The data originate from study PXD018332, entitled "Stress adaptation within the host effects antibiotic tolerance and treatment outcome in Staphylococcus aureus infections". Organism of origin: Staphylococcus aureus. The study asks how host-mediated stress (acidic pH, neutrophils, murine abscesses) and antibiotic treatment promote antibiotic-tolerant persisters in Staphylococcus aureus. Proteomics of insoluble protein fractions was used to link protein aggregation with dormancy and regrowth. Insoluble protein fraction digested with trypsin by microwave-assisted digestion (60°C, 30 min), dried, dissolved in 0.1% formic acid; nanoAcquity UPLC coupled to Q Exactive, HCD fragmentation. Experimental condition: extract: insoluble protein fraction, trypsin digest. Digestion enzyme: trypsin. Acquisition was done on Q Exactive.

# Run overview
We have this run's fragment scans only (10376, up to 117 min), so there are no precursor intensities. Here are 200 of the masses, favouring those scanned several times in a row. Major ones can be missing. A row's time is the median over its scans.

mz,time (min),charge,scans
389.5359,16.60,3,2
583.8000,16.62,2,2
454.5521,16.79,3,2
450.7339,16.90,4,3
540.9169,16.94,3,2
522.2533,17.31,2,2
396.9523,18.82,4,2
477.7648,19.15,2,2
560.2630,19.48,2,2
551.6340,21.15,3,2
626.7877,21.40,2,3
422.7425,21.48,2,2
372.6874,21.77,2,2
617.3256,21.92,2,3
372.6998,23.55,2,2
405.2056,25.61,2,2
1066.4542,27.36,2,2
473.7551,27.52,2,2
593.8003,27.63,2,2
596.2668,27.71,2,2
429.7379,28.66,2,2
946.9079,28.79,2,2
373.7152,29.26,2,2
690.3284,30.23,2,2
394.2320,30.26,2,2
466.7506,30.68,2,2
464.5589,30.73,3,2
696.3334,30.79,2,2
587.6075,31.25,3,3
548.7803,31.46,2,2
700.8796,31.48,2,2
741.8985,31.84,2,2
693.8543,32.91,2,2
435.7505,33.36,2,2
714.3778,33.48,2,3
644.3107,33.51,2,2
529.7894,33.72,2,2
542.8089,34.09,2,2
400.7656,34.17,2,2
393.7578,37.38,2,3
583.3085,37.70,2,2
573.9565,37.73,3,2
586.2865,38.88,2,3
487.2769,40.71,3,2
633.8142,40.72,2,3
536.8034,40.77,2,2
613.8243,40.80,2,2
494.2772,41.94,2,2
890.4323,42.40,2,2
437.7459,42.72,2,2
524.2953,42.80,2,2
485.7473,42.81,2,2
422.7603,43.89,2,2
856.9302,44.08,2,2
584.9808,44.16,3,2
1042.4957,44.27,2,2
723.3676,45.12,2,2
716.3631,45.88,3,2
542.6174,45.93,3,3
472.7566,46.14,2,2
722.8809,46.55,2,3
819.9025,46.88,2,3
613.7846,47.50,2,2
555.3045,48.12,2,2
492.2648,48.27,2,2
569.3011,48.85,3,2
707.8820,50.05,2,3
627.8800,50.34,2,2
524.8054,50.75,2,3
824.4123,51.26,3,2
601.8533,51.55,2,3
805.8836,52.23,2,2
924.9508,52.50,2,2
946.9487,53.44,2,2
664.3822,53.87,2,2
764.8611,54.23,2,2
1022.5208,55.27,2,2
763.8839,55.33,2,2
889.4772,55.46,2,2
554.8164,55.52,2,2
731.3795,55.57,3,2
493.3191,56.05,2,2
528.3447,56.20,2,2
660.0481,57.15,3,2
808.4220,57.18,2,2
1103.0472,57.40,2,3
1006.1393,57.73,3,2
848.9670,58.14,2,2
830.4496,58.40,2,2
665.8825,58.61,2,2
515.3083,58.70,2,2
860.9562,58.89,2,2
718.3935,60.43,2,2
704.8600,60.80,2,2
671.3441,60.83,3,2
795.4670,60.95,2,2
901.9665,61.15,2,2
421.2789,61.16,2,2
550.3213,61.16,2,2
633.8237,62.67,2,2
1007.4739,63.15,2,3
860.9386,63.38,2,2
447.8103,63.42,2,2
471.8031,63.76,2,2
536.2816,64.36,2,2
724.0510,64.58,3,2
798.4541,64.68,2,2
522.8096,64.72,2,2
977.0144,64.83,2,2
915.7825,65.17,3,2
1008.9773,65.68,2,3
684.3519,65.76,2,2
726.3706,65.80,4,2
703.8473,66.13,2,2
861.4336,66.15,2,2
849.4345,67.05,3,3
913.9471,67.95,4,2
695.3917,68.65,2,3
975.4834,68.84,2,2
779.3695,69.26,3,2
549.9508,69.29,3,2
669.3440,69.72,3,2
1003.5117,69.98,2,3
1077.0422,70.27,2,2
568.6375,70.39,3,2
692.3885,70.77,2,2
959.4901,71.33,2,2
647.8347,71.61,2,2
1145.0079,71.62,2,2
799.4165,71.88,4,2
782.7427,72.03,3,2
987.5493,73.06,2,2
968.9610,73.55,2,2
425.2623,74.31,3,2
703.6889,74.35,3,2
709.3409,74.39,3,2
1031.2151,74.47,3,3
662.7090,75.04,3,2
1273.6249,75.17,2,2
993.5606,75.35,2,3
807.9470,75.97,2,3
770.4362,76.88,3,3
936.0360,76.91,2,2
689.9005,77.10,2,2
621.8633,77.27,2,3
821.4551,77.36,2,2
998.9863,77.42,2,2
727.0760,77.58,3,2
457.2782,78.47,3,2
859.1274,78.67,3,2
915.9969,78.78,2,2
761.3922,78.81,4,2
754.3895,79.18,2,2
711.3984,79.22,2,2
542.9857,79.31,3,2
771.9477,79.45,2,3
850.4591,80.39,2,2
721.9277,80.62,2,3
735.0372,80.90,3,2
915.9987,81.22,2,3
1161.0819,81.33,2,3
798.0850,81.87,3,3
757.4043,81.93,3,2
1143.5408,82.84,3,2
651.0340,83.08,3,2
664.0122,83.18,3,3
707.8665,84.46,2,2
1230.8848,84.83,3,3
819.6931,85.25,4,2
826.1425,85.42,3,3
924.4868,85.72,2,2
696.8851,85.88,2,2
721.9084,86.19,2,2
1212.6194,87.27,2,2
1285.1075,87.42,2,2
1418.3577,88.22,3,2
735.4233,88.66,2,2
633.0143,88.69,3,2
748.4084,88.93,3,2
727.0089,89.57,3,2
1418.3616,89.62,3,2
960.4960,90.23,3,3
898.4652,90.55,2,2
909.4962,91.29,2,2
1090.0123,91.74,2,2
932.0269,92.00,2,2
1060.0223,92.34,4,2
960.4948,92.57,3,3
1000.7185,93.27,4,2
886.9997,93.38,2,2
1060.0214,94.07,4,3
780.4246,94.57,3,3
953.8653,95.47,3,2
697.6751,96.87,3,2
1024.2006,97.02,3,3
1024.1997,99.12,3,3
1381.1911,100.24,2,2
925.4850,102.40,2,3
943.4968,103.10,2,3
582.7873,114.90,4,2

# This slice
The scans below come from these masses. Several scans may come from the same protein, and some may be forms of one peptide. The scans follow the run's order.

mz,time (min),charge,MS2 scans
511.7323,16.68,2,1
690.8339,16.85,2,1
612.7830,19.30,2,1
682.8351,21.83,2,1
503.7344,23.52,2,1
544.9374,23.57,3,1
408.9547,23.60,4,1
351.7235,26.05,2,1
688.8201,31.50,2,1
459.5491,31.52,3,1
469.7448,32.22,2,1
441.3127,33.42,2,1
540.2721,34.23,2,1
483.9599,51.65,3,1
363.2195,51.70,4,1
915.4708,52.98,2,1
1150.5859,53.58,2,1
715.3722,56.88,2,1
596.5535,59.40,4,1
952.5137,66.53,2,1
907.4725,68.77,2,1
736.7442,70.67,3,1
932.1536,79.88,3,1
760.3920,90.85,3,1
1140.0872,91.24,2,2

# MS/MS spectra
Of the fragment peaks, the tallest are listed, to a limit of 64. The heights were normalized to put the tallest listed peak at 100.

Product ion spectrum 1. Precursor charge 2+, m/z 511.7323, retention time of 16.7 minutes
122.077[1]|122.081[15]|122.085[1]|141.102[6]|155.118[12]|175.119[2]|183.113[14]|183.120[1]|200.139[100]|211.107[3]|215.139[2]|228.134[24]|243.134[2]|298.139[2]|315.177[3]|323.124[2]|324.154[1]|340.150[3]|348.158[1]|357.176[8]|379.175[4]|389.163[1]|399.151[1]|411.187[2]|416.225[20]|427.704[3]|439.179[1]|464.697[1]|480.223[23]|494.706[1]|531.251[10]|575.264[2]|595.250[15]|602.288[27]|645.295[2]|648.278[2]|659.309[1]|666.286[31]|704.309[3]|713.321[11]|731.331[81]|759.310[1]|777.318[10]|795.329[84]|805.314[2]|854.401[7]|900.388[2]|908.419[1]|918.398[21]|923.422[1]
Possible sequences:
1. NIEADTGM(+15.99)R [near certain]
Source protein: Flotillin-like protein FloA (floA, Q99TS3)
Ion assignments:
175.119,y1+
200.139,a2+
211.107,b2-NH3+
215.139,int IE-CO
228.134,b2+
243.134,int IE
315.177,y3-CH4SO+
340.150,b3-NH3+
357.176,b3+
379.175,y3+
389.163,y7-H2O++
411.187,b4-NH3+
416.225,y4-CH4SO+
480.223,y4+
531.251,y5-CH4SO+
595.250,y5+
602.288,y6-CH4SO+
648.278,y6-H2O+
666.286,y6+
731.331,y7-CH4SO+
777.318,y7-H2O+
795.329,y7+
908.419,y8+

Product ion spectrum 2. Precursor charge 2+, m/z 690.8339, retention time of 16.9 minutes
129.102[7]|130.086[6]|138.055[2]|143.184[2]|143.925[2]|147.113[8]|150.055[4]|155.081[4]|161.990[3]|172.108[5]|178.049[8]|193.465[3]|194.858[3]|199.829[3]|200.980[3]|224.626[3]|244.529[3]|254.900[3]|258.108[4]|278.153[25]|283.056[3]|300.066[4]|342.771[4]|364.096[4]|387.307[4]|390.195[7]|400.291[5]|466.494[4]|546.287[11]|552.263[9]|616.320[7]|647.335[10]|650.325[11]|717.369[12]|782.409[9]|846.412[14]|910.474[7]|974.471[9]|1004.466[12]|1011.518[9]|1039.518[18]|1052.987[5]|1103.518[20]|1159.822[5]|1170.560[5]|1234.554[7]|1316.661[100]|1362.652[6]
Possible sequences:
1. RAM(+15.99)AVATEQEMK [near certain]
Source protein: Flotillin-like protein FloA (floA, Q99TS3)
Ion assignments:
129.102,y1-H2O+
130.086,y1-NH3+
147.113,y1+
278.153,y2+
552.263,b10++
616.320,b6+
717.369,b7+
782.409,b8-CH4SO+
846.412,b8+
910.474,b9-CH4SO+
974.471,b9+
1039.518,b10-CH4SO+
1103.518,b10+
1170.560,b11-CH4SO+
1234.554,b11+

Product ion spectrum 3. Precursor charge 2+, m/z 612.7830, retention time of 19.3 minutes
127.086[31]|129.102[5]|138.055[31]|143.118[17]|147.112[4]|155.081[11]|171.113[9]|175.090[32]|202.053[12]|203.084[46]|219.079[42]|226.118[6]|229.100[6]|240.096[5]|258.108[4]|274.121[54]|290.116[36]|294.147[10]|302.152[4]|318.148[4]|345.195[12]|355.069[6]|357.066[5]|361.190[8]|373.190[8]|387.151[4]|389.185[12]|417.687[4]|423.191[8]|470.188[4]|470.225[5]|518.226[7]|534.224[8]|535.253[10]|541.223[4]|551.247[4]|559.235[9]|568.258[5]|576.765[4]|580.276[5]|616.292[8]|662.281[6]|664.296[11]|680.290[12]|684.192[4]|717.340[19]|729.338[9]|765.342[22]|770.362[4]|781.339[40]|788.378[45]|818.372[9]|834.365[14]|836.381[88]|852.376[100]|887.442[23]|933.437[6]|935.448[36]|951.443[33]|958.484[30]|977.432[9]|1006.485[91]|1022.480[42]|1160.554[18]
Possible sequences:
1. AMAVATEQEM(+15.99)K [near certain]
Source protein: Flotillin-like protein FloA (floA, Q99TS3)
Ion assignments:
129.102,y1-H2O+
147.112,y1+
175.090,a2+
203.084,b2+
274.121,b3+
294.147,y2+
302.152,int MAV
345.195,a4+
373.190,b4+
387.151,int EQE
417.687,y7-H2O++
423.191,y3+
534.224,y4-NH3+
551.247,y4+
568.258,y10-H2O++
616.292,y5-CH4SO+
662.281,y5-H2O+
680.290,y5+
717.340,y6-CH4SO+
781.339,y6+
788.378,y7-CH4SO+
834.365,y7-H2O+
852.376,y7+
887.442,y8-CH4SO+
933.437,y8-H2O+
951.443,y8+
958.484,y9-CH4SO+
1022.480,y9+

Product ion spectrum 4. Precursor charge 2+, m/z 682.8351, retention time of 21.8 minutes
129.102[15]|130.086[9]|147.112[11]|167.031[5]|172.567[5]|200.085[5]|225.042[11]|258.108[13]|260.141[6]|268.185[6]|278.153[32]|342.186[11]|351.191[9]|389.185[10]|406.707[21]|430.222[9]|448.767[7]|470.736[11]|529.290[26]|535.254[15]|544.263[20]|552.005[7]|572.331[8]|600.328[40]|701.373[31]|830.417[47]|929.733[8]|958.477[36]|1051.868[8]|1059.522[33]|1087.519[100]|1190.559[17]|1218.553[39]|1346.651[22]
Relative to scan 2, this peptide measures about 16.00 Da lighter. The peaks in common include that scan's y1+ and y2+. Shifted by that mass: scan 2's b6+ to 600.328, b7+ to 701.373, b8+ to 830.417, b9+ to 958.477, b10+ to 1087.519.
Possible sequences:
1. RAMAVATEQEMK [near certain]
Source protein: Flotillin-like protein FloA (floA, Q99TS3)
Ion assignments:
129.102,y1-H2O+
130.086,y1-NH3+
147.112,y1+
258.108,int EQ
260.141,y2-H2O+
278.153,y2+
342.186,b7-H2O++
351.191,b7++
389.185,y3-H2O+
406.707,b8-H2O++
430.222,b4+
470.736,b9-H2O++
529.290,b5+
535.254,y4+
544.263,b10++
572.331,a6+
600.328,b6+
701.373,b7+
830.417,b8+
958.477,b9+
1059.522,a10+
1087.519,b10+
1190.559,y11-H2O+
1218.553,b11+

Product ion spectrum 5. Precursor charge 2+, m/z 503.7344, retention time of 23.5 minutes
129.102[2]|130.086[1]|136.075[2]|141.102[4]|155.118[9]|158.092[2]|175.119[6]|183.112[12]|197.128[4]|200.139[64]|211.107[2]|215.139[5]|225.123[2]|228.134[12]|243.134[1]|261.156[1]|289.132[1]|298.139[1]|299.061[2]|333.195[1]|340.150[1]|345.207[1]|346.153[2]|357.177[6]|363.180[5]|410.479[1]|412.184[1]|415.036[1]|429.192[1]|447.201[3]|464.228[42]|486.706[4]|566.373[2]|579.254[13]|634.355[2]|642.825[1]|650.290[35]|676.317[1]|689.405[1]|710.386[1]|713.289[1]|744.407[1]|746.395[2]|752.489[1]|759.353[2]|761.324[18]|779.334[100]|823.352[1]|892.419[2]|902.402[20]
Against scan 1, this peptide measures about 16.00 Da lighter. Shared peaks include that scan's b2+, b3+ and y1+. Moved by the same mass: that scan's y3+ to 363.180, y4+ to 464.228, y5+ to 579.254, y6+ to 650.290, y7+ to 779.334.
Possible sequences:
1. NIEADTGMR [near certain]
Source protein: Flotillin-like protein FloA (floA, Q99TS3)
Ion assignments:
158.092,y1-NH3+
175.119,y1+
200.139,a2+
211.107,b2-NH3+
215.139,int IE-CO
225.123,int IE-H2O
228.134,b2+
243.134,int IE
289.132,y2-NH3+
340.150,b3-NH3+
346.153,y3-NH3+
357.177,b3+
363.180,y3+
447.201,y4-NH3+
464.228,y4+
579.254,y5+
650.290,y6+
761.324,y7-H2O+
779.334,y7+
892.419,y8+

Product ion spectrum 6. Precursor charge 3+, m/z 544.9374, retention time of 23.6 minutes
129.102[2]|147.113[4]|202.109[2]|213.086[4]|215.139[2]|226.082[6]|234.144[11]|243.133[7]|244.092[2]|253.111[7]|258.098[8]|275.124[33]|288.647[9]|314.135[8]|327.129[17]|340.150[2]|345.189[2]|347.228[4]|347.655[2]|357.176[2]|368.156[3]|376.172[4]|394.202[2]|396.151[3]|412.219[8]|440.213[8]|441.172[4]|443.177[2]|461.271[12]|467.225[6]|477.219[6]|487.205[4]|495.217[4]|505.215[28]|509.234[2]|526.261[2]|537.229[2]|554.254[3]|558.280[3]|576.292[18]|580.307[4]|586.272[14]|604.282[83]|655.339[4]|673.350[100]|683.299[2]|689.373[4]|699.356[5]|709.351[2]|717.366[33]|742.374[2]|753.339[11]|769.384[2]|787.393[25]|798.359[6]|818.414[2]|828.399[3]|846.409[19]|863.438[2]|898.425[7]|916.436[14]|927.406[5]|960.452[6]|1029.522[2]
Possible sequences:
1. HHTEVLENPDNISK [near certain]
Source protein: Flotillin-like protein FloA (floA, Q99TS3)
Ion assignments:
129.102,y1-H2O+
147.113,y1+
213.086,int PD
215.139,int LE-CO
226.082,int EN-H2O
234.144,y2+
243.133,int LE
244.092,int EN
253.111,b4++
275.124,b2+
327.129,int NPD
347.228,y3+
357.176,int LEN
368.156,int HTE
376.172,b3+
394.202,y7++
440.213,int PDNI
441.172,int NPDN
461.271,y4+
467.225,int HTEV
477.219,a4+
487.205,b4-H2O+
505.215,b4+
576.292,y5+
586.272,b5-H2O+
604.282,b5+
655.339,y6-H2O+
673.350,y6+
689.373,a6+
699.356,b6-H2O+
717.366,b6+
769.384,y7-H2O+
787.393,y7+
818.414,a7+
828.399,b7-H2O+
846.409,b7+
898.425,y8-H2O+
916.436,y8+
960.452,b8+
1029.522,y9+

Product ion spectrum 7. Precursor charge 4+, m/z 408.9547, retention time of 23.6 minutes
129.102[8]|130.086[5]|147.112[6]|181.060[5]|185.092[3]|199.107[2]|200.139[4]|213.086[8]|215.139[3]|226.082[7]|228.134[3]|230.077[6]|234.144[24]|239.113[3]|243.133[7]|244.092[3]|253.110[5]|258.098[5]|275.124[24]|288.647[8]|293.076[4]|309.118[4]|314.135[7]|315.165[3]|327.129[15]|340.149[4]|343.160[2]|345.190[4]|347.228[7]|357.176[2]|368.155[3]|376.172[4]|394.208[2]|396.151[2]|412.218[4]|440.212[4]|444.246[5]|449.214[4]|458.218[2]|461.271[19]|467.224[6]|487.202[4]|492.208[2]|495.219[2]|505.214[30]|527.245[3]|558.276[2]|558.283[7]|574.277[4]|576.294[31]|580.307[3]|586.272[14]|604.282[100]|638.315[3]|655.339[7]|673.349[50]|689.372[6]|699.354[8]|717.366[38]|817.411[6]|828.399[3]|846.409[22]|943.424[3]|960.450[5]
Same neutral mass as scan 6, in a different charge state and at about the same time. The peaks in common include scan 6's b7+, b8+, y1+, y2+, y3+, y4+, y5+ and y6+.
Possible sequences:
1. HHTEVLENPDNISK [near certain]
Source protein: Flotillin-like protein FloA (floA, Q99TS3)
Ion assignments:
129.102,y1-H2O+
130.086,y1-NH3+
147.112,y1+
185.092,int PD-CO
200.139,int NI-CO
213.086,int PD
215.139,int LE-CO
226.082,int EN-H2O
228.134,int NI
230.077,int DN
234.144,y2+
239.113,int HT
243.133,int LE
244.092,int EN
253.110,b4++
275.124,b2+
315.165,y11++++
327.129,int NPD
343.160,int DNI
347.228,y3+
357.176,int LEN
368.155,int HTE
376.172,b3+
440.212,int PDNI
444.246,y4-NH3+
461.271,y4+
467.224,b12+++
487.202,b4-H2O+
505.214,b4+
527.245,int PDNIS
558.283,y5-H2O+
576.294,y5+
586.272,b5-H2O+
604.282,b5+
655.339,y6-H2O+
673.349,y6+
689.372,a6+
699.354,b6-H2O+
717.366,b6+
828.399,b7-H2O+
846.409,b7+
943.424,b8-NH3+
960.450,b8+

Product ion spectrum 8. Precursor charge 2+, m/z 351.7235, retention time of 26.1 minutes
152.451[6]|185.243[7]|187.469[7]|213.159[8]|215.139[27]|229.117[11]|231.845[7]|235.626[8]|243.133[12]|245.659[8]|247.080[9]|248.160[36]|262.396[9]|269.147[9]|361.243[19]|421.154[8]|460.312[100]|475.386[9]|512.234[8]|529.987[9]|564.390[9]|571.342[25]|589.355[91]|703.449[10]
Possible sequences: no confident match

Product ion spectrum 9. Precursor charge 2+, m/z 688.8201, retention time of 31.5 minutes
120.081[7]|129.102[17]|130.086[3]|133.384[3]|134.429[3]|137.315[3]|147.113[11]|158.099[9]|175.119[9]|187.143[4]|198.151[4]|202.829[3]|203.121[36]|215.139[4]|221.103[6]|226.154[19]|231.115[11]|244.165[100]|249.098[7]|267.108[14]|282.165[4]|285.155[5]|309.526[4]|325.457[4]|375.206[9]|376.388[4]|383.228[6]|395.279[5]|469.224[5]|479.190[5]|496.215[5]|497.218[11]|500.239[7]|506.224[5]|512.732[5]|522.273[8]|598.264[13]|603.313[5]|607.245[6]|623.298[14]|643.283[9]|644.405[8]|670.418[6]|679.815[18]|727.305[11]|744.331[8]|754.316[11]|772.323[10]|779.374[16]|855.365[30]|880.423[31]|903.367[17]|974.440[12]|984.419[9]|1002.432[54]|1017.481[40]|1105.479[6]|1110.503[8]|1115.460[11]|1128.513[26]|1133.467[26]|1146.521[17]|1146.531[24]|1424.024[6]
Possible sequences:
1. MVEHTEQFMPK [near certain]
Source protein: Queuine tRNA-ribosyltransferase (tgt, P66904)
Ion assignments:
120.081,immonium F
129.102,y1-H2O+
130.086,y1-NH3+
147.113,y1+
203.121,a2+
226.154,y2-H2O+
231.115,b2+
244.165,y2+
249.098,int EH-H2O
267.108,int EH
375.206,y3+
469.224,a4+
496.215,int HTEQ
497.218,b4+
500.239,y8-H2O++
506.224,int TEQF
522.273,y4+
598.264,b5+
623.298,y10++
679.815,p-H2O++
727.305,b6+
779.374,y6+
855.365,b7+
880.423,y7+
974.440,a8+
984.419,b8-H2O+
1002.432,b8+
1017.481,y8+
1105.479,a9+
1115.460,b9-H2O+
1128.513,y9-H2O+
1133.467,b9+
1146.521,y9+

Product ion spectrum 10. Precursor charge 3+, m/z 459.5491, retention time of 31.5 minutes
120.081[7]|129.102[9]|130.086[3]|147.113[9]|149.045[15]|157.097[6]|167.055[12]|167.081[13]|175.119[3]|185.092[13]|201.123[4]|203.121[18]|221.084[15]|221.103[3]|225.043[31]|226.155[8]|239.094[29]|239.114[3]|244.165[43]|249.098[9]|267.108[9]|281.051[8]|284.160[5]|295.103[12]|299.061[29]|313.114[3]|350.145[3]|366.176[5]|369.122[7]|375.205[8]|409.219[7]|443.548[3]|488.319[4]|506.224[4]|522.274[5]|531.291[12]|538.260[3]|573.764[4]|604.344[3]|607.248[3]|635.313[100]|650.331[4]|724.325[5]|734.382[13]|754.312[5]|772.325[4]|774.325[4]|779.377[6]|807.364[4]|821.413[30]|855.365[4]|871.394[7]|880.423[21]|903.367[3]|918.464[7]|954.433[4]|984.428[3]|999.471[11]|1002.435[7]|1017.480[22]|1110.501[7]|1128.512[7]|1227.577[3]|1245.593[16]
The same neutral mass as scan 9, in a different charge state and at about the same time. Shared peaks include scan 9's b8+, y1+, y2+, y3+, y4+, y6+, y7+ and y8+.
Possible sequences:
1. MVEHTEQFMPK [near certain]
Source protein: Queuine tRNA-ribosyltransferase (tgt, P66904)
Ion assignments:
120.081,immonium F
129.102,y1-H2O+
130.086,y1-NH3+
147.113,y1+
203.121,a2+
226.155,y2-H2O+
244.165,y2+
366.176,int VEH
375.205,y3+
506.224,int TEQF
522.274,y4+
573.764,y9++
607.248,b10-NH3++
650.331,y5+
779.377,y6+
855.365,b7+
880.423,y7+
984.428,b8-H2O+
999.471,y8-H2O+
1002.435,b8+
1017.480,y8+
1128.512,y9-H2O+
1227.577,y10-H2O+
1245.593,y10+

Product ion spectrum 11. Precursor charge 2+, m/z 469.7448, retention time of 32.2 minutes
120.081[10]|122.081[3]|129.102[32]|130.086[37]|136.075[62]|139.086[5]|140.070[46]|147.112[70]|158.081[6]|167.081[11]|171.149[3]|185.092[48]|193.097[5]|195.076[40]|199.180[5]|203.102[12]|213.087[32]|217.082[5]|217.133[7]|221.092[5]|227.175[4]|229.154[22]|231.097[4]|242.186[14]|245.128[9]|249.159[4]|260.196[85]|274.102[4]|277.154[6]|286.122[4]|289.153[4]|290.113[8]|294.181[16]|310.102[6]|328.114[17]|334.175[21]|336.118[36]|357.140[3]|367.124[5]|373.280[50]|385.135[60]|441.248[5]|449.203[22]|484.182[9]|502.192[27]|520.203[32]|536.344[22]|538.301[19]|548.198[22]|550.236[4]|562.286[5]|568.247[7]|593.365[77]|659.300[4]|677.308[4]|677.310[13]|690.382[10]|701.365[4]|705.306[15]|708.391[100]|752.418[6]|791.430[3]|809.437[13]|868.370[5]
Possible sequences:
1. ETDGYILK [near certain]
Source protein: Fe-S cluster assembly protein SufD (sufD, A0A6G4IRD7)
Ion assignments:
129.102,y1-H2O+
130.086,y1-NH3+
136.075,immonium Y
147.112,y1+
193.097,int GY-CO
199.180,int IL-CO
203.102,a2+
213.087,b2-H2O+
217.082,int TD
221.092,int GY
227.175,int IL
231.097,b2+
242.186,y2-H2O+
249.159,int YI-CO
260.196,y2+
274.102,int TDG
277.154,int YI
328.114,b3-H2O+
334.175,int GYI
336.118,int DGY
373.280,y3+
385.135,b4-H2O+
449.203,int DGYI
536.344,y4+
548.198,b5-H2O+
593.365,y5+
690.382,y6-H2O+
708.391,y6+
791.430,y7-H2O+
809.437,y7+
Likely interfering peptide: GSGHGTAHYPFFK [z=3] - y2+ 294.181, y3+ 441.248, y4+ 538.301, b7+ 568.247, y5+ 701.365, b8+ 705.306, b9+ 868.370

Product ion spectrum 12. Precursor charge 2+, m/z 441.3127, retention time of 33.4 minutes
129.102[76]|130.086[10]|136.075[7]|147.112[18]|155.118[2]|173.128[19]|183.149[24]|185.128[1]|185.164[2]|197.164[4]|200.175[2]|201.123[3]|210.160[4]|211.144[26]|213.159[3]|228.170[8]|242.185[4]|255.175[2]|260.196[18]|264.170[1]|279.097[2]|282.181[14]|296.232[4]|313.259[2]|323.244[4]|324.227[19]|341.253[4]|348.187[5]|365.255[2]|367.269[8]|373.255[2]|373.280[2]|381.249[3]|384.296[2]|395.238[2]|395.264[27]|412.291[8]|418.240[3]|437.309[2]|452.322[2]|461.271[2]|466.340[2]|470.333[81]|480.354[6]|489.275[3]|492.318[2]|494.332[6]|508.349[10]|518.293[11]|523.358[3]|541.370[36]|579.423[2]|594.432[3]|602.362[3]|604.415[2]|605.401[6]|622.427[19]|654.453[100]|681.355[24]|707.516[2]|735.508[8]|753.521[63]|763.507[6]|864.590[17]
Possible sequences:
1. KVIAPLIK [very likely]
2. KVLAPIIK [long shot]
Source protein: Flotillin-like protein FloA (floA, Q99TS3)
Ion assignments, assuming the first:
129.102,y1-H2O+
130.086,y1-NH3+
147.112,y1+
185.128,int IA
185.164,int VI-CO
200.175,a2+
210.160,b2-H2O+
211.144,b2-NH3+
213.159,int VI
228.170,b2+
242.185,y2-H2O+
255.175,b5++
260.196,y2+
282.181,int IAP
313.259,a3+
323.244,b3-H2O+
324.227,b3-NH3+
341.253,b3+
373.280,y3+
381.249,int VIAP
384.296,a4+
395.264,b4-NH3+
412.291,b4+
452.322,y4-H2O+
470.333,y4+
492.318,b5-NH3+
541.370,y5+
594.432,a6+
604.415,b6-H2O+
605.401,b6-NH3+
622.427,b6+
654.453,y6+
707.516,a7+
735.508,b7+
753.521,y7+

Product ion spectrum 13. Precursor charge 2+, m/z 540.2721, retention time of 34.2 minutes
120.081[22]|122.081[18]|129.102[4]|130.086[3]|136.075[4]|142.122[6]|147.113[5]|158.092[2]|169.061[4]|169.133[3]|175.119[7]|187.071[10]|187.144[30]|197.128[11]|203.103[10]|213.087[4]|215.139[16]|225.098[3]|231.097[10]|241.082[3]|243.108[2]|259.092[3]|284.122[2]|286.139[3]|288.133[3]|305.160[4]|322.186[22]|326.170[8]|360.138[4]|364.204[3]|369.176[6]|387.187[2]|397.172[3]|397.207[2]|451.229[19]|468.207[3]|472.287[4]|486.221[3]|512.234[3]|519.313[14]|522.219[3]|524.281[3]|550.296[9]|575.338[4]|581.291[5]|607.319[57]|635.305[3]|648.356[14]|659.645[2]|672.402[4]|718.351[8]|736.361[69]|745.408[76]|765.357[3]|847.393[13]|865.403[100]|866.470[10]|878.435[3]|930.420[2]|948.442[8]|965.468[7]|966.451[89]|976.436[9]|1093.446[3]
Possible sequences:
1. ITEEGVEFR [near certain]
Source protein: Queuine tRNA-ribosyltransferase (tgt, P66904)
Ion assignments:
120.081,immonium F
158.092,y1-NH3+
169.061,int EG-H2O
175.119,y1+
187.071,int EG
187.144,a2+
197.128,b2-H2O+
203.103,int TE-CO
213.087,int TE-H2O
215.139,b2+
231.097,int TE
241.082,int EE-H2O
259.092,int EE
286.139,int EGV
305.160,y2-NH3+
322.186,y2+
326.170,b3-H2O+
360.138,int TEE
451.229,y3+
512.234,b5-H2O+
550.296,y4+
607.319,y5+
718.351,y6-H2O+
736.361,y6+
847.393,y7-H2O+
865.403,y7+
948.442,y8-H2O+
966.451,y8+

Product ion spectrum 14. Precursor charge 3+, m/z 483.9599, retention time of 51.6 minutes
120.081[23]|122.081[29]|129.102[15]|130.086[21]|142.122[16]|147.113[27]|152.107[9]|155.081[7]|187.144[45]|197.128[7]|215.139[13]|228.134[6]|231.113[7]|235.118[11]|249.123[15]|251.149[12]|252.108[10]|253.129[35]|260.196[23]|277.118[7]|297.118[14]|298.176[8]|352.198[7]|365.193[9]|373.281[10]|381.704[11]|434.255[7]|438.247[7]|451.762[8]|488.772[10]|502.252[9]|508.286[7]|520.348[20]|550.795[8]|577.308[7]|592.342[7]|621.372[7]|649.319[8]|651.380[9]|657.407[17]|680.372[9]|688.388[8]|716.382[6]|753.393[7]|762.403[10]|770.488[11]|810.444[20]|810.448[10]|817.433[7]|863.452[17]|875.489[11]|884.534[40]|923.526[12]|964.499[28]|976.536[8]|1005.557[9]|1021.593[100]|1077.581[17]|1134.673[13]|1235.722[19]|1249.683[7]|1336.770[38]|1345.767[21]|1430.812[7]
Possible sequences:
1. LTTIHNLHFLLK [very likely]
Source protein: Queuine tRNA-ribosyltransferase (tgt, P66904)
Ion assignments:
120.081,immonium F
129.102,y1-H2O+
130.086,y1-NH3+
147.113,y1+
187.144,y3++
197.128,b2-H2O+
215.139,b2+
228.134,int NL
251.149,int IH
252.108,int HN
260.196,y2+
298.176,b3-H2O+
352.198,int TIH
365.193,int IHN
373.281,y3+
434.255,y7-NH3++
502.252,int HNLH
520.348,y4+
657.407,y5+
680.372,b6+
770.488,y6+
884.534,y7+
1021.593,y8+
1077.581,b9+
1134.673,y9+
1235.722,y10+
1336.770,y11+

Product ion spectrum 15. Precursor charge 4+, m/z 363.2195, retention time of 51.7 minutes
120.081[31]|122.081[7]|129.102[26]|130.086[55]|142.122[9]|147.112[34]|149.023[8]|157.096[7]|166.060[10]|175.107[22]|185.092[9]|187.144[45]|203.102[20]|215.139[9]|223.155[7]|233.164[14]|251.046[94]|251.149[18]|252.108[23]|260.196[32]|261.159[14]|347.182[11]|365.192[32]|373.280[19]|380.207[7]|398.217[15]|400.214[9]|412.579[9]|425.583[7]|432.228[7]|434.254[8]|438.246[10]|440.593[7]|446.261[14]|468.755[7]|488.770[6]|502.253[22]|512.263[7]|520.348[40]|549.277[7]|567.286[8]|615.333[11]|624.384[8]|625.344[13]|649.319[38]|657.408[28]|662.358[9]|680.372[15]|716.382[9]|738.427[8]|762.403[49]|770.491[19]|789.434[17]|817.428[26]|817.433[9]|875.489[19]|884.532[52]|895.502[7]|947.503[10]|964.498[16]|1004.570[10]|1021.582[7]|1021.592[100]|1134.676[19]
The same neutral mass as scan 14, at another charge and at about the same time. The peaks in common include that scan's y3+, y3++, y4+, y5+, y6+, y7+, y8+ and y9+.
Possible sequences:
1. LTTIHNLHFLLK [near certain]
Source protein: Queuine tRNA-ribosyltransferase (tgt, P66904)
Ion assignments:
120.081,immonium F
129.102,y1-H2O+
130.086,y1-NH3+
147.112,y1+
175.107,int TT-CO
185.092,int TT-H2O
187.144,y3++
203.102,int TT
215.139,b2+
223.155,int IH-CO
233.164,int FL-CO
251.149,int IH
252.108,int HN
260.196,y2+
261.159,int FL
365.192,int IHN
373.280,y3+
398.217,int LHF
412.579,y10+++
434.254,y7-NH3++
446.261,y11+++
502.253,int HNLH
512.263,int NLHF
520.348,y4+
657.408,y5+
662.358,b6-H2O+
680.372,b6+
770.491,y6+
884.532,y7+
1004.570,y8-NH3+
1021.592,y8+
1134.676,y9+

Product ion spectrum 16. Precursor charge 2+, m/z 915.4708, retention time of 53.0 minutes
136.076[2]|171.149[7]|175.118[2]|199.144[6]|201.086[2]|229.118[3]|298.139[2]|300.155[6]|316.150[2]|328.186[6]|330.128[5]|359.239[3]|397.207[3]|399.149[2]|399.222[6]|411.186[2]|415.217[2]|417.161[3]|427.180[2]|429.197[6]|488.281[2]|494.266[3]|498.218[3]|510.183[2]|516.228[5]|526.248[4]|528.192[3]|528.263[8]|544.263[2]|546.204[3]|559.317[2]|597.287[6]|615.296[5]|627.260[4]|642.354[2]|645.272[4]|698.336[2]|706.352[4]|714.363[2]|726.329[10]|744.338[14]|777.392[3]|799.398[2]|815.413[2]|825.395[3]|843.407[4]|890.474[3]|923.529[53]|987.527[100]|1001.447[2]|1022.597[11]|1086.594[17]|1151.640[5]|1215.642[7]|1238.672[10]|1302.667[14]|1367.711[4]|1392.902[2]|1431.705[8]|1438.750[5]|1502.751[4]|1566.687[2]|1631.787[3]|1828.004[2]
Possible sequences:
1. VVEAESEVPLAM(+15.99)AEALR [near certain]
Source protein: Flotillin-like protein FloA (floA, Q99TS3)
Ion assignments:
171.149,a2+
175.118,y1+
199.144,b2+
201.086,int EA
229.118,int VE
298.139,int SEV-H2O
300.155,int VEA
316.150,int SEV
328.186,b3+
330.128,int EAE
359.239,y3+
399.222,b4+
417.161,int EAES
429.197,int VEAE
488.281,y4+
494.266,y9++
528.263,b5+
559.317,y5+
597.287,b6-H2O+
615.296,b6+
642.354,y6-CH4SO+
706.352,y6+
726.329,b7-H2O+
744.338,b7+
777.392,y7+
815.413,a8+
825.395,b8-H2O+
843.407,b8+
890.474,y8+
923.529,y9-CH4SO+
987.527,y9+
1022.597,y10-CH4SO+
1086.594,y10+
1151.640,y11-CH4SO+
1215.642,y11+
1238.672,y12-CH4SO+
1302.667,y12+
1367.711,y13-CH4SO+
1431.705,y13+
1438.750,y14-CH4SO+
1502.751,y14+
1631.787,y15+

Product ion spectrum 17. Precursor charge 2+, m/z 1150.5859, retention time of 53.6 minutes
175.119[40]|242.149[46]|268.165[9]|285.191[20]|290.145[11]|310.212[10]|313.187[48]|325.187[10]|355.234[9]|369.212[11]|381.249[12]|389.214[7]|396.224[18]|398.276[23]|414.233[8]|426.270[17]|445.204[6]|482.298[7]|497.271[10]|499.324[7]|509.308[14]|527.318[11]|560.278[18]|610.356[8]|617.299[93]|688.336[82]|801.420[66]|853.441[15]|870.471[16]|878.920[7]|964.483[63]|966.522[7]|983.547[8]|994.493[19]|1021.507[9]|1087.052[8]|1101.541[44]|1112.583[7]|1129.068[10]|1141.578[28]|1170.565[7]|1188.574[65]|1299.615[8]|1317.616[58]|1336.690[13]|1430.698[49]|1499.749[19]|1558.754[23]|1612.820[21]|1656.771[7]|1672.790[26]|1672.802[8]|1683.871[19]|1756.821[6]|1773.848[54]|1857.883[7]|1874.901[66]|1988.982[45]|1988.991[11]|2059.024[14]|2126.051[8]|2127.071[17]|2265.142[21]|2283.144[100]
Possible sequences:
1. AGLALTTNQLESHYLAGGNVDR [near certain]
Source protein: Flotillin-like protein FloA (floA, Q99TS3)
Ion assignments:
175.119,y1+
242.149,b3+
285.191,a4+
290.145,y2+
313.187,b4+
355.234,int GLAL
389.214,y3+
398.276,a5+
426.270,b5+
445.204,int TTNQ
499.324,a6+
509.308,b6-H2O+
527.318,b6+
560.278,y5+
610.356,b7-H2O+
617.299,y6+
688.336,y7+
801.420,y8+
853.441,b9-NH3+
870.471,b9+
878.920,y16-NH3++
964.483,y9+
966.522,b10-NH3+
983.547,b10+
994.493,y18++
1021.507,y19-NH3++
1101.541,y10+
1112.583,b11+
1141.578,p-H2O++
1170.565,y11-H2O+
1188.574,y11+
1299.615,y12-H2O+
1317.616,y12+
1336.690,b13+
1430.698,y13+
1499.749,b14+
1558.754,y14+
1612.820,b15+
1672.802,y15+
1683.871,b16+
1756.821,y16-NH3+
1773.848,y16+
1857.883,y17-NH3+
1874.901,y17+
2059.024,y19+
2126.051,b21+
2127.071,b21+ isotope

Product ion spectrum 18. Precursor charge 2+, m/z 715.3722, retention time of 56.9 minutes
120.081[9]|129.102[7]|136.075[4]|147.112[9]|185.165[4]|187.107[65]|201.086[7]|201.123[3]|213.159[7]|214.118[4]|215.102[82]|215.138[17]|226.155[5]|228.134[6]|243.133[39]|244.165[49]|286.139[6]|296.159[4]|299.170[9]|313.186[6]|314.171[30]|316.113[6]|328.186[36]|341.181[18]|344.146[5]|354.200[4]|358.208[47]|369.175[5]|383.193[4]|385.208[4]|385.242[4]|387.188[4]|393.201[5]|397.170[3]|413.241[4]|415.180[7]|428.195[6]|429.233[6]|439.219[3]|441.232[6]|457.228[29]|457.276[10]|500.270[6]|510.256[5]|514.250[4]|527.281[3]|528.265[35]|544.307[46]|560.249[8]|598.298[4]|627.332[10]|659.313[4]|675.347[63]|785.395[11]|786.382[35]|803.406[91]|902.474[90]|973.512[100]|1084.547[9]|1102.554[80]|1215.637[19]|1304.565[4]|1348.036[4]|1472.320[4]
Possible sequences:
1. DVLEAVQMSVNPK [near certain]
Source protein: Flotillin-like protein FloA (floA, Q99TS3)
Ion assignments:
129.102,y1-H2O+
147.112,y1+
185.165,int VL-CO
187.107,a2+
201.086,int EA
213.159,int VL
214.118,int VN
215.102,b2+
215.138,int LE-CO
226.155,y2-H2O+
228.134,int VQ
243.133,int LE
244.165,y2+
296.159,int LEA-H2O
299.170,int AVQ
314.171,int LEA
328.186,b3+
341.181,y3-NH3+
358.208,y3+
393.201,y7-H2O++
413.241,int VLEA
429.233,a4+
439.219,b4-H2O+
457.228,b4+
457.276,y4+
500.270,a5+
510.256,b5-H2O+
527.281,y5-NH3+
528.265,b5+
544.307,y5+
627.332,b6+
675.347,y6+
785.395,y7-H2O+
786.382,y7-NH3+
803.406,y7+
902.474,y8+
973.512,y9+
1084.547,y10-H2O+
1102.554,y10+
1215.637,y11+

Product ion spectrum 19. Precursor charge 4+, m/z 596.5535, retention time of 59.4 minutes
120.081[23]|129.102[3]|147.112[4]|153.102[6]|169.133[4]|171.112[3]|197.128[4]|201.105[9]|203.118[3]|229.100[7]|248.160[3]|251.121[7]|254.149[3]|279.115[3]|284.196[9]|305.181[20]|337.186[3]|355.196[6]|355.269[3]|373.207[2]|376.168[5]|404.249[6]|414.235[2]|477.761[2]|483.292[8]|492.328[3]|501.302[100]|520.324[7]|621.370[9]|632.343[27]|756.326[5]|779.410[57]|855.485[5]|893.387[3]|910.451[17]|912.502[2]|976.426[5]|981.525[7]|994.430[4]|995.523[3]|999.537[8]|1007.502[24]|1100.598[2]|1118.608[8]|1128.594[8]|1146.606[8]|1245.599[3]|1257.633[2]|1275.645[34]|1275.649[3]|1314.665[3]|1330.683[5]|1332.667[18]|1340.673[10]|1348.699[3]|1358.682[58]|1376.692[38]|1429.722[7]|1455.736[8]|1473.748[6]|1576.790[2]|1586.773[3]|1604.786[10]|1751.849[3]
Possible sequences:
1. LGIVHTPHGSFETPMFMPVGTK [near certain]
Source protein: Queuine tRNA-ribosyltransferase (tgt, P66904)
Ion assignments:
120.081,immonium F
129.102,y1-H2O+
147.112,y1+
153.102,b2-H2O+
169.133,int PV-CO
171.112,b2+
197.128,int PV
201.105,int PM-CO
229.100,int PM
248.160,y2+
251.121,int MF-CO
254.149,int PVG
279.115,int MF
284.196,b3+
305.181,y3+
355.196,int PVGT
376.168,int PMF
404.249,y4+
483.292,y5-H2O+
492.328,a5+
501.302,y5+
520.324,b5+
621.370,b6+
632.343,y6+
779.410,y7+
855.485,b8+
910.451,y8+
912.502,b9+
981.525,b10-H2O+
999.537,b10+
1007.502,y9+
1118.608,a11+
1128.594,b11-H2O+
1146.606,b11+
1257.633,b12-H2O+
1275.649,b12+
1348.699,a13+
1358.682,b13-H2O+
1376.692,b13+
1455.736,b14-H2O+
1473.748,b14+
1576.790,a15+
1586.773,b15-H2O+
1604.786,b15+
1751.849,b16+

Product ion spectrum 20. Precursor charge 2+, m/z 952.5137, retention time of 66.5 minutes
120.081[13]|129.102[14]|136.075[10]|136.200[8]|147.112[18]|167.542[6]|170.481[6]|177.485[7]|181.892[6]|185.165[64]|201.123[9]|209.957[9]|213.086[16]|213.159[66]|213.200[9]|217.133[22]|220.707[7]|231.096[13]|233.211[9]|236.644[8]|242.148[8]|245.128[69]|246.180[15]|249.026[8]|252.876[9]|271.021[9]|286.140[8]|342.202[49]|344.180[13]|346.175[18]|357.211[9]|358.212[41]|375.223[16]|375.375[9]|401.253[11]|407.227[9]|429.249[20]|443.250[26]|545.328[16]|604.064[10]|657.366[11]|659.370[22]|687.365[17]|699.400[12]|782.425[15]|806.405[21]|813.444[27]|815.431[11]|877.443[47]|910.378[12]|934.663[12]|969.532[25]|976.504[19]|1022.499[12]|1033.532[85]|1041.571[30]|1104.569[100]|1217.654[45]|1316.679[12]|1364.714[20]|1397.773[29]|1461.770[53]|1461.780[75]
Possible sequences:
1. VIETPFIAGVAM(+15.99)NGIEVK [near certain]
Source protein: Flotillin-like protein FloA (floA, Q99TS3)
Ion assignments:
120.081,immonium F
129.102,y1-H2O+
147.112,y1+
185.165,a2+
213.086,int ET-H2O
213.159,b2+
217.133,int PF-CO
231.096,int ET
242.148,int IAG
245.128,int PF
246.180,y2+
342.202,b3+
344.180,int IET
346.175,int TPF
357.211,y3-H2O+
358.212,int PFI
375.223,y3+
429.249,int PFIA
443.250,b4+
545.328,y5+
659.370,y6+
687.365,b6+
806.405,y7+
813.444,y8-CH4SO+
877.443,y8+
969.532,y10-CH4SO+
976.504,y9+
1033.532,y10+
1104.569,y11+
1217.654,y12+
1364.714,y13+
1397.773,y14-CH4SO+
1461.780,y14+

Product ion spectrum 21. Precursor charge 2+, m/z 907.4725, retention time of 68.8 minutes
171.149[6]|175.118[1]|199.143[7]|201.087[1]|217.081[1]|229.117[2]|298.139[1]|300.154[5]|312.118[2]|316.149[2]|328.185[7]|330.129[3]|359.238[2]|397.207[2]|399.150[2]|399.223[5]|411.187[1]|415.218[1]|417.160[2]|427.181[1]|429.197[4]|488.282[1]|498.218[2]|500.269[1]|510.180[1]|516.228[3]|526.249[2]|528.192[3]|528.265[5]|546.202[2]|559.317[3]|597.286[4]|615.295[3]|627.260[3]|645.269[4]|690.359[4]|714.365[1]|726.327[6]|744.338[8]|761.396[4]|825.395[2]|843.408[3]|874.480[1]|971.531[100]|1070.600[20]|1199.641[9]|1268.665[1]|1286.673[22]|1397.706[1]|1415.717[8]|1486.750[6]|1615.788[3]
Against scan 16, this peptide measures about 16.00 Da lighter. Shared peaks include scan 16's b5+, b6+, b7+, b8+, y1+, y3+, y4+ and y5+. Shifted by that mass: that scan's y6+ to 690.359, y7+ to 761.396, y8+ to 874.480, y9+ to 971.531, y10+ to 1070.600.
Possible sequences:
1. VVEAESEVPLAMAEALR [near certain]
Source protein: Flotillin-like protein FloA (floA, Q99TS3)
Ion assignments:
171.149,a2+
175.118,y1+
199.143,b2+
201.087,int EA
217.081,int ES
229.117,int VE
298.139,int SEV-H2O
300.154,int VEA
312.118,int EAE-H2O
316.149,int SEV
328.185,b3+
330.129,int EAE
359.238,y3+
399.223,b4+
417.160,int EAES
429.197,int VEAE
488.282,y4+
500.269,a5+
528.265,b5+
559.317,y5+
597.286,b6-H2O+
615.295,b6+
690.359,y6+
726.327,b7-H2O+
744.338,b7+
761.396,y7+
825.395,b8-H2O+
843.408,b8+
874.480,y8+
971.531,y9+
1070.600,y10+
1199.641,y11+
1268.665,y12-H2O+
1286.673,y12+
1397.706,y13-H2O+
1415.717,y13+
1486.750,y14+
1615.788,y15+

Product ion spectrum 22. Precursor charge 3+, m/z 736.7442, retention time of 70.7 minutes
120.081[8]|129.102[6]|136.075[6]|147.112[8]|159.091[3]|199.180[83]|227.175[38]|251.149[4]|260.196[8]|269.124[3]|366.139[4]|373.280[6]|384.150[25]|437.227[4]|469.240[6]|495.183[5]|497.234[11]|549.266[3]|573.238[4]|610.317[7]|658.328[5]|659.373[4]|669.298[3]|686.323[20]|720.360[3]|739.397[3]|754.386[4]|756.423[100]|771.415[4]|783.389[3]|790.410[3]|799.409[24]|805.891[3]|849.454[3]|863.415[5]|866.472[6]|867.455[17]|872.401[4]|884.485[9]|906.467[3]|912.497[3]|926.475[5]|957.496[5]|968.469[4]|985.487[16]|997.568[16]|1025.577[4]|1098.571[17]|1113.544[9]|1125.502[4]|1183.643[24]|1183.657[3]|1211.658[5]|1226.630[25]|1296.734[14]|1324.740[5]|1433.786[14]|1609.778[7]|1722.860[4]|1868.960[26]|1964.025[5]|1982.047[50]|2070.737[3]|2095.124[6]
Possible sequences:
1. IILGNTYHLWLQPGNDIIK [near certain]
Source protein: Queuine tRNA-ribosyltransferase (tgt, P66904)
Ion assignments:
129.102,y1-H2O+
136.075,immonium Y
147.112,y1+
159.091,immonium W
199.180,a2+
227.175,b2+
251.149,int HL
260.196,y2+
269.124,int PGN
373.280,y3+
384.150,int PGND
437.227,int HLW
497.234,int PGNDI
610.317,int PGNDII
659.373,y6+
739.397,y7-NH3+
756.423,y7+
790.410,y13-NH3++
849.454,y14++
866.472,y8-H2O+
867.455,y8-NH3+
884.485,y8+
906.467,y15++
912.497,b8+
926.475,y16-NH3++
997.568,y9+
1025.577,b9+
1183.643,y10+
1183.657,a10+
1211.658,b10+
1296.734,y11+
1324.740,b11+
1433.786,y12+
1868.960,y16+
1964.025,y17-H2O+
1982.047,y17+
2095.124,y18+

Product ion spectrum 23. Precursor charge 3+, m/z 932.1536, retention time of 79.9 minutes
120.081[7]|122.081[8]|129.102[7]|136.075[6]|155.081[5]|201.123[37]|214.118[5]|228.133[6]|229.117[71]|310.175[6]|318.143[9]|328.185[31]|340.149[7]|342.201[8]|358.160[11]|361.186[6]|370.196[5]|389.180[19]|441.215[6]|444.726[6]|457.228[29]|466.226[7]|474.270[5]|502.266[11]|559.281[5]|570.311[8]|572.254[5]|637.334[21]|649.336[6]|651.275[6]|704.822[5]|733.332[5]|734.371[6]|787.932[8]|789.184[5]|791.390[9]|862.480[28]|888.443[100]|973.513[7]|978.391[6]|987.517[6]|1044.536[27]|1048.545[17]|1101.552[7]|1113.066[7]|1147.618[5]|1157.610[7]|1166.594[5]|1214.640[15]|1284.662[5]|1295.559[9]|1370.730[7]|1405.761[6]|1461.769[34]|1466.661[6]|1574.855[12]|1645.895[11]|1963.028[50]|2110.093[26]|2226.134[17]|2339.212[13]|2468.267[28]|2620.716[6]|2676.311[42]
Possible sequences:
1. DLVELDFPGYAIGGLSVGEPKPVMYK [near certain]
Source protein: Queuine tRNA-ribosyltransferase (tgt, P66904)
Ion assignments:
120.081,immonium F
129.102,y1-H2O+
136.075,immonium Y
155.081,int PG
201.123,a2+
228.133,int IGG
229.117,b2+
310.175,y2+
318.143,int PGY
328.185,b3+
340.149,int ELD-H2O
342.201,int LVE
358.160,int ELD
389.180,int PGYA
441.215,y3+
457.228,b4+
502.266,int PGYAI
570.311,b5+
637.334,y5+
787.932,y15++
862.480,y7+
973.513,y8-H2O+
1048.545,y9+
1113.066,y21++
1147.618,y10+
1461.769,y14+
1574.855,y15+
1645.895,y16+
1963.028,y19+
2110.093,y20+

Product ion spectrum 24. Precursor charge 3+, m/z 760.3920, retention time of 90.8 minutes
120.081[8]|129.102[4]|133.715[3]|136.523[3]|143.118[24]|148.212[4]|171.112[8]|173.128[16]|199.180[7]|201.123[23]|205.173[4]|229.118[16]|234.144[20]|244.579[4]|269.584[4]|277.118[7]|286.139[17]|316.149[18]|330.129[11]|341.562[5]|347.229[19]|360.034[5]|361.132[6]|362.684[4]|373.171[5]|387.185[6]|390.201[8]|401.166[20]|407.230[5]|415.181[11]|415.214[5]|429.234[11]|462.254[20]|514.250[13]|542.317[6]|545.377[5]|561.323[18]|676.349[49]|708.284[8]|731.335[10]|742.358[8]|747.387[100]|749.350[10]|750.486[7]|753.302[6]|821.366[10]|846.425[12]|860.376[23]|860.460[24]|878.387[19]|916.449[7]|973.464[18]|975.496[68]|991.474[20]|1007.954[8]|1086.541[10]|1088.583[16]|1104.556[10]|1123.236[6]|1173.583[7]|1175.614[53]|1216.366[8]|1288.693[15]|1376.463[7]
Possible sequences:
1. GLDSGTAFEILSIDIADVDISK [near certain]
Source protein: Flotillin-like protein FloA (floA, Q99TS3)
Ion assignments:
120.081,immonium F
129.102,y1-H2O+
143.118,a2+
171.112,b2+
173.128,int LS-CO
201.123,int LS
229.118,int LD
234.144,y2+
277.118,int FE
286.139,b3+
316.149,int LDS
330.129,int DVD
347.229,y3+
361.132,int DSGT
373.171,b4+
390.201,int FEI
401.166,int ADVD
415.181,int DIAD
429.234,int LSID
462.254,y4+
561.323,y5+
676.349,y6+
731.335,b8-H2O+
747.387,y7+
749.350,b8+
860.376,b9-H2O+
878.387,b9+
973.464,b10-H2O+
975.496,y9+
991.474,b10+
1086.541,b11-H2O+
1088.583,y10+
1104.556,b11+
1173.583,b12-H2O+
1175.614,y11+
1288.693,y12+

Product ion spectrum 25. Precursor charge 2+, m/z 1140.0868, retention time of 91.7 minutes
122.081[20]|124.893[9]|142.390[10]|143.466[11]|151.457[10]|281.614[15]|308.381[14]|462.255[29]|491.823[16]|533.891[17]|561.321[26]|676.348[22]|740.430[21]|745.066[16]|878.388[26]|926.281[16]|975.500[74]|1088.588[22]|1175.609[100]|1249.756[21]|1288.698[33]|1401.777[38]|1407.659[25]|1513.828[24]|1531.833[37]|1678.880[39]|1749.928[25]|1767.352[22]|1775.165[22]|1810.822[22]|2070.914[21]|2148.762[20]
The same neutral mass as scan 24, in a different charge state. The peaks in common include that scan's b9+, y4+, y5+, y6+, y9+, y10+, y11+ and y12+.
Possible sequences:
1. GLDSGTAFEILSIDIADVDISK [very likely]
Source protein: Flotillin-like protein FloA (floA, Q99TS3)
Ion assignments:
462.255,y4+
561.321,y5+
676.348,y6+
878.388,b9+
975.500,y9+
1088.588,y10+
1175.609,y11+
1288.698,y12+
1401.777,y13+

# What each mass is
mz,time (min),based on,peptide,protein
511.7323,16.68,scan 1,NIEADTGM(+15.99)R,floA
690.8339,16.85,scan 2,RAM(+15.99)AVATEQEMK,floA
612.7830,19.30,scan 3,AMAVATEQEM(+15.99)K,floA
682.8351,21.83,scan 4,RAMAVATEQEMK,floA
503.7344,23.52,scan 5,NIEADTGMR,floA
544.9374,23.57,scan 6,HHTEVLENPDNISK,floA
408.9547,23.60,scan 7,HHTEVLENPDNISK,floA
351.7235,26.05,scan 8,unknown,-
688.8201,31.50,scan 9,MVEHTEQFMPK,tgt
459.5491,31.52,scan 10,MVEHTEQFMPK,tgt
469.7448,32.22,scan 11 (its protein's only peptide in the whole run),ETDGYILK,sufD (rests on one peptide)
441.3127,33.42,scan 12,KVIAPLIK,floA
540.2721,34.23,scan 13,ITEEGVEFR,tgt
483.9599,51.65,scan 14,LTTIHNLHFLLK,tgt
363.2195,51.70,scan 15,LTTIHNLHFLLK,tgt
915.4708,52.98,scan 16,VVEAESEVPLAM(+15.99)AEALR,floA
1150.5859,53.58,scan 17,AGLALTTNQLESHYLAGGNVDR,floA
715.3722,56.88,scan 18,DVLEAVQMSVNPK,floA
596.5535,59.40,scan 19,LGIVHTPHGSFETPMFMPVGTK,tgt
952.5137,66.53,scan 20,VIETPFIAGVAM(+15.99)NGIEVK,floA
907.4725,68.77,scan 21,VVEAESEVPLAMAEALR,floA
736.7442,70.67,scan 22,IILGNTYHLWLQPGNDIIK,tgt
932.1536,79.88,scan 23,DLVELDFPGYAIGGLSVGEPKPVMYK,tgt
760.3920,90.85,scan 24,GLDSGTAFEILSIDIADVDISK,floA
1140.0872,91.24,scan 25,GLDSGTAFEILSIDIADVDISK,floA

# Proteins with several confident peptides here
- Scans 1, 2, 3, 4, 5, 6, 7, 12, 16, 17, 18, 20, 21, 24 and 25: 10 peptides of Flotillin-like protein FloA (floA, Q99TS3). These scans cover residues 56-63, 67-88, 117-147, 187-200, 206-227, 253-264, 274-290 and 304-312 of its 329 residues.
- Scans 9, 10, 13, 14, 15, 19, 22 and 23: 6 peptides of Queuine tRNA-ribosyltransferase (tgt, P66904). These scans cover residues 19-40, 58-76, 109-117, 205-241 and 333-344 of its 379 residues.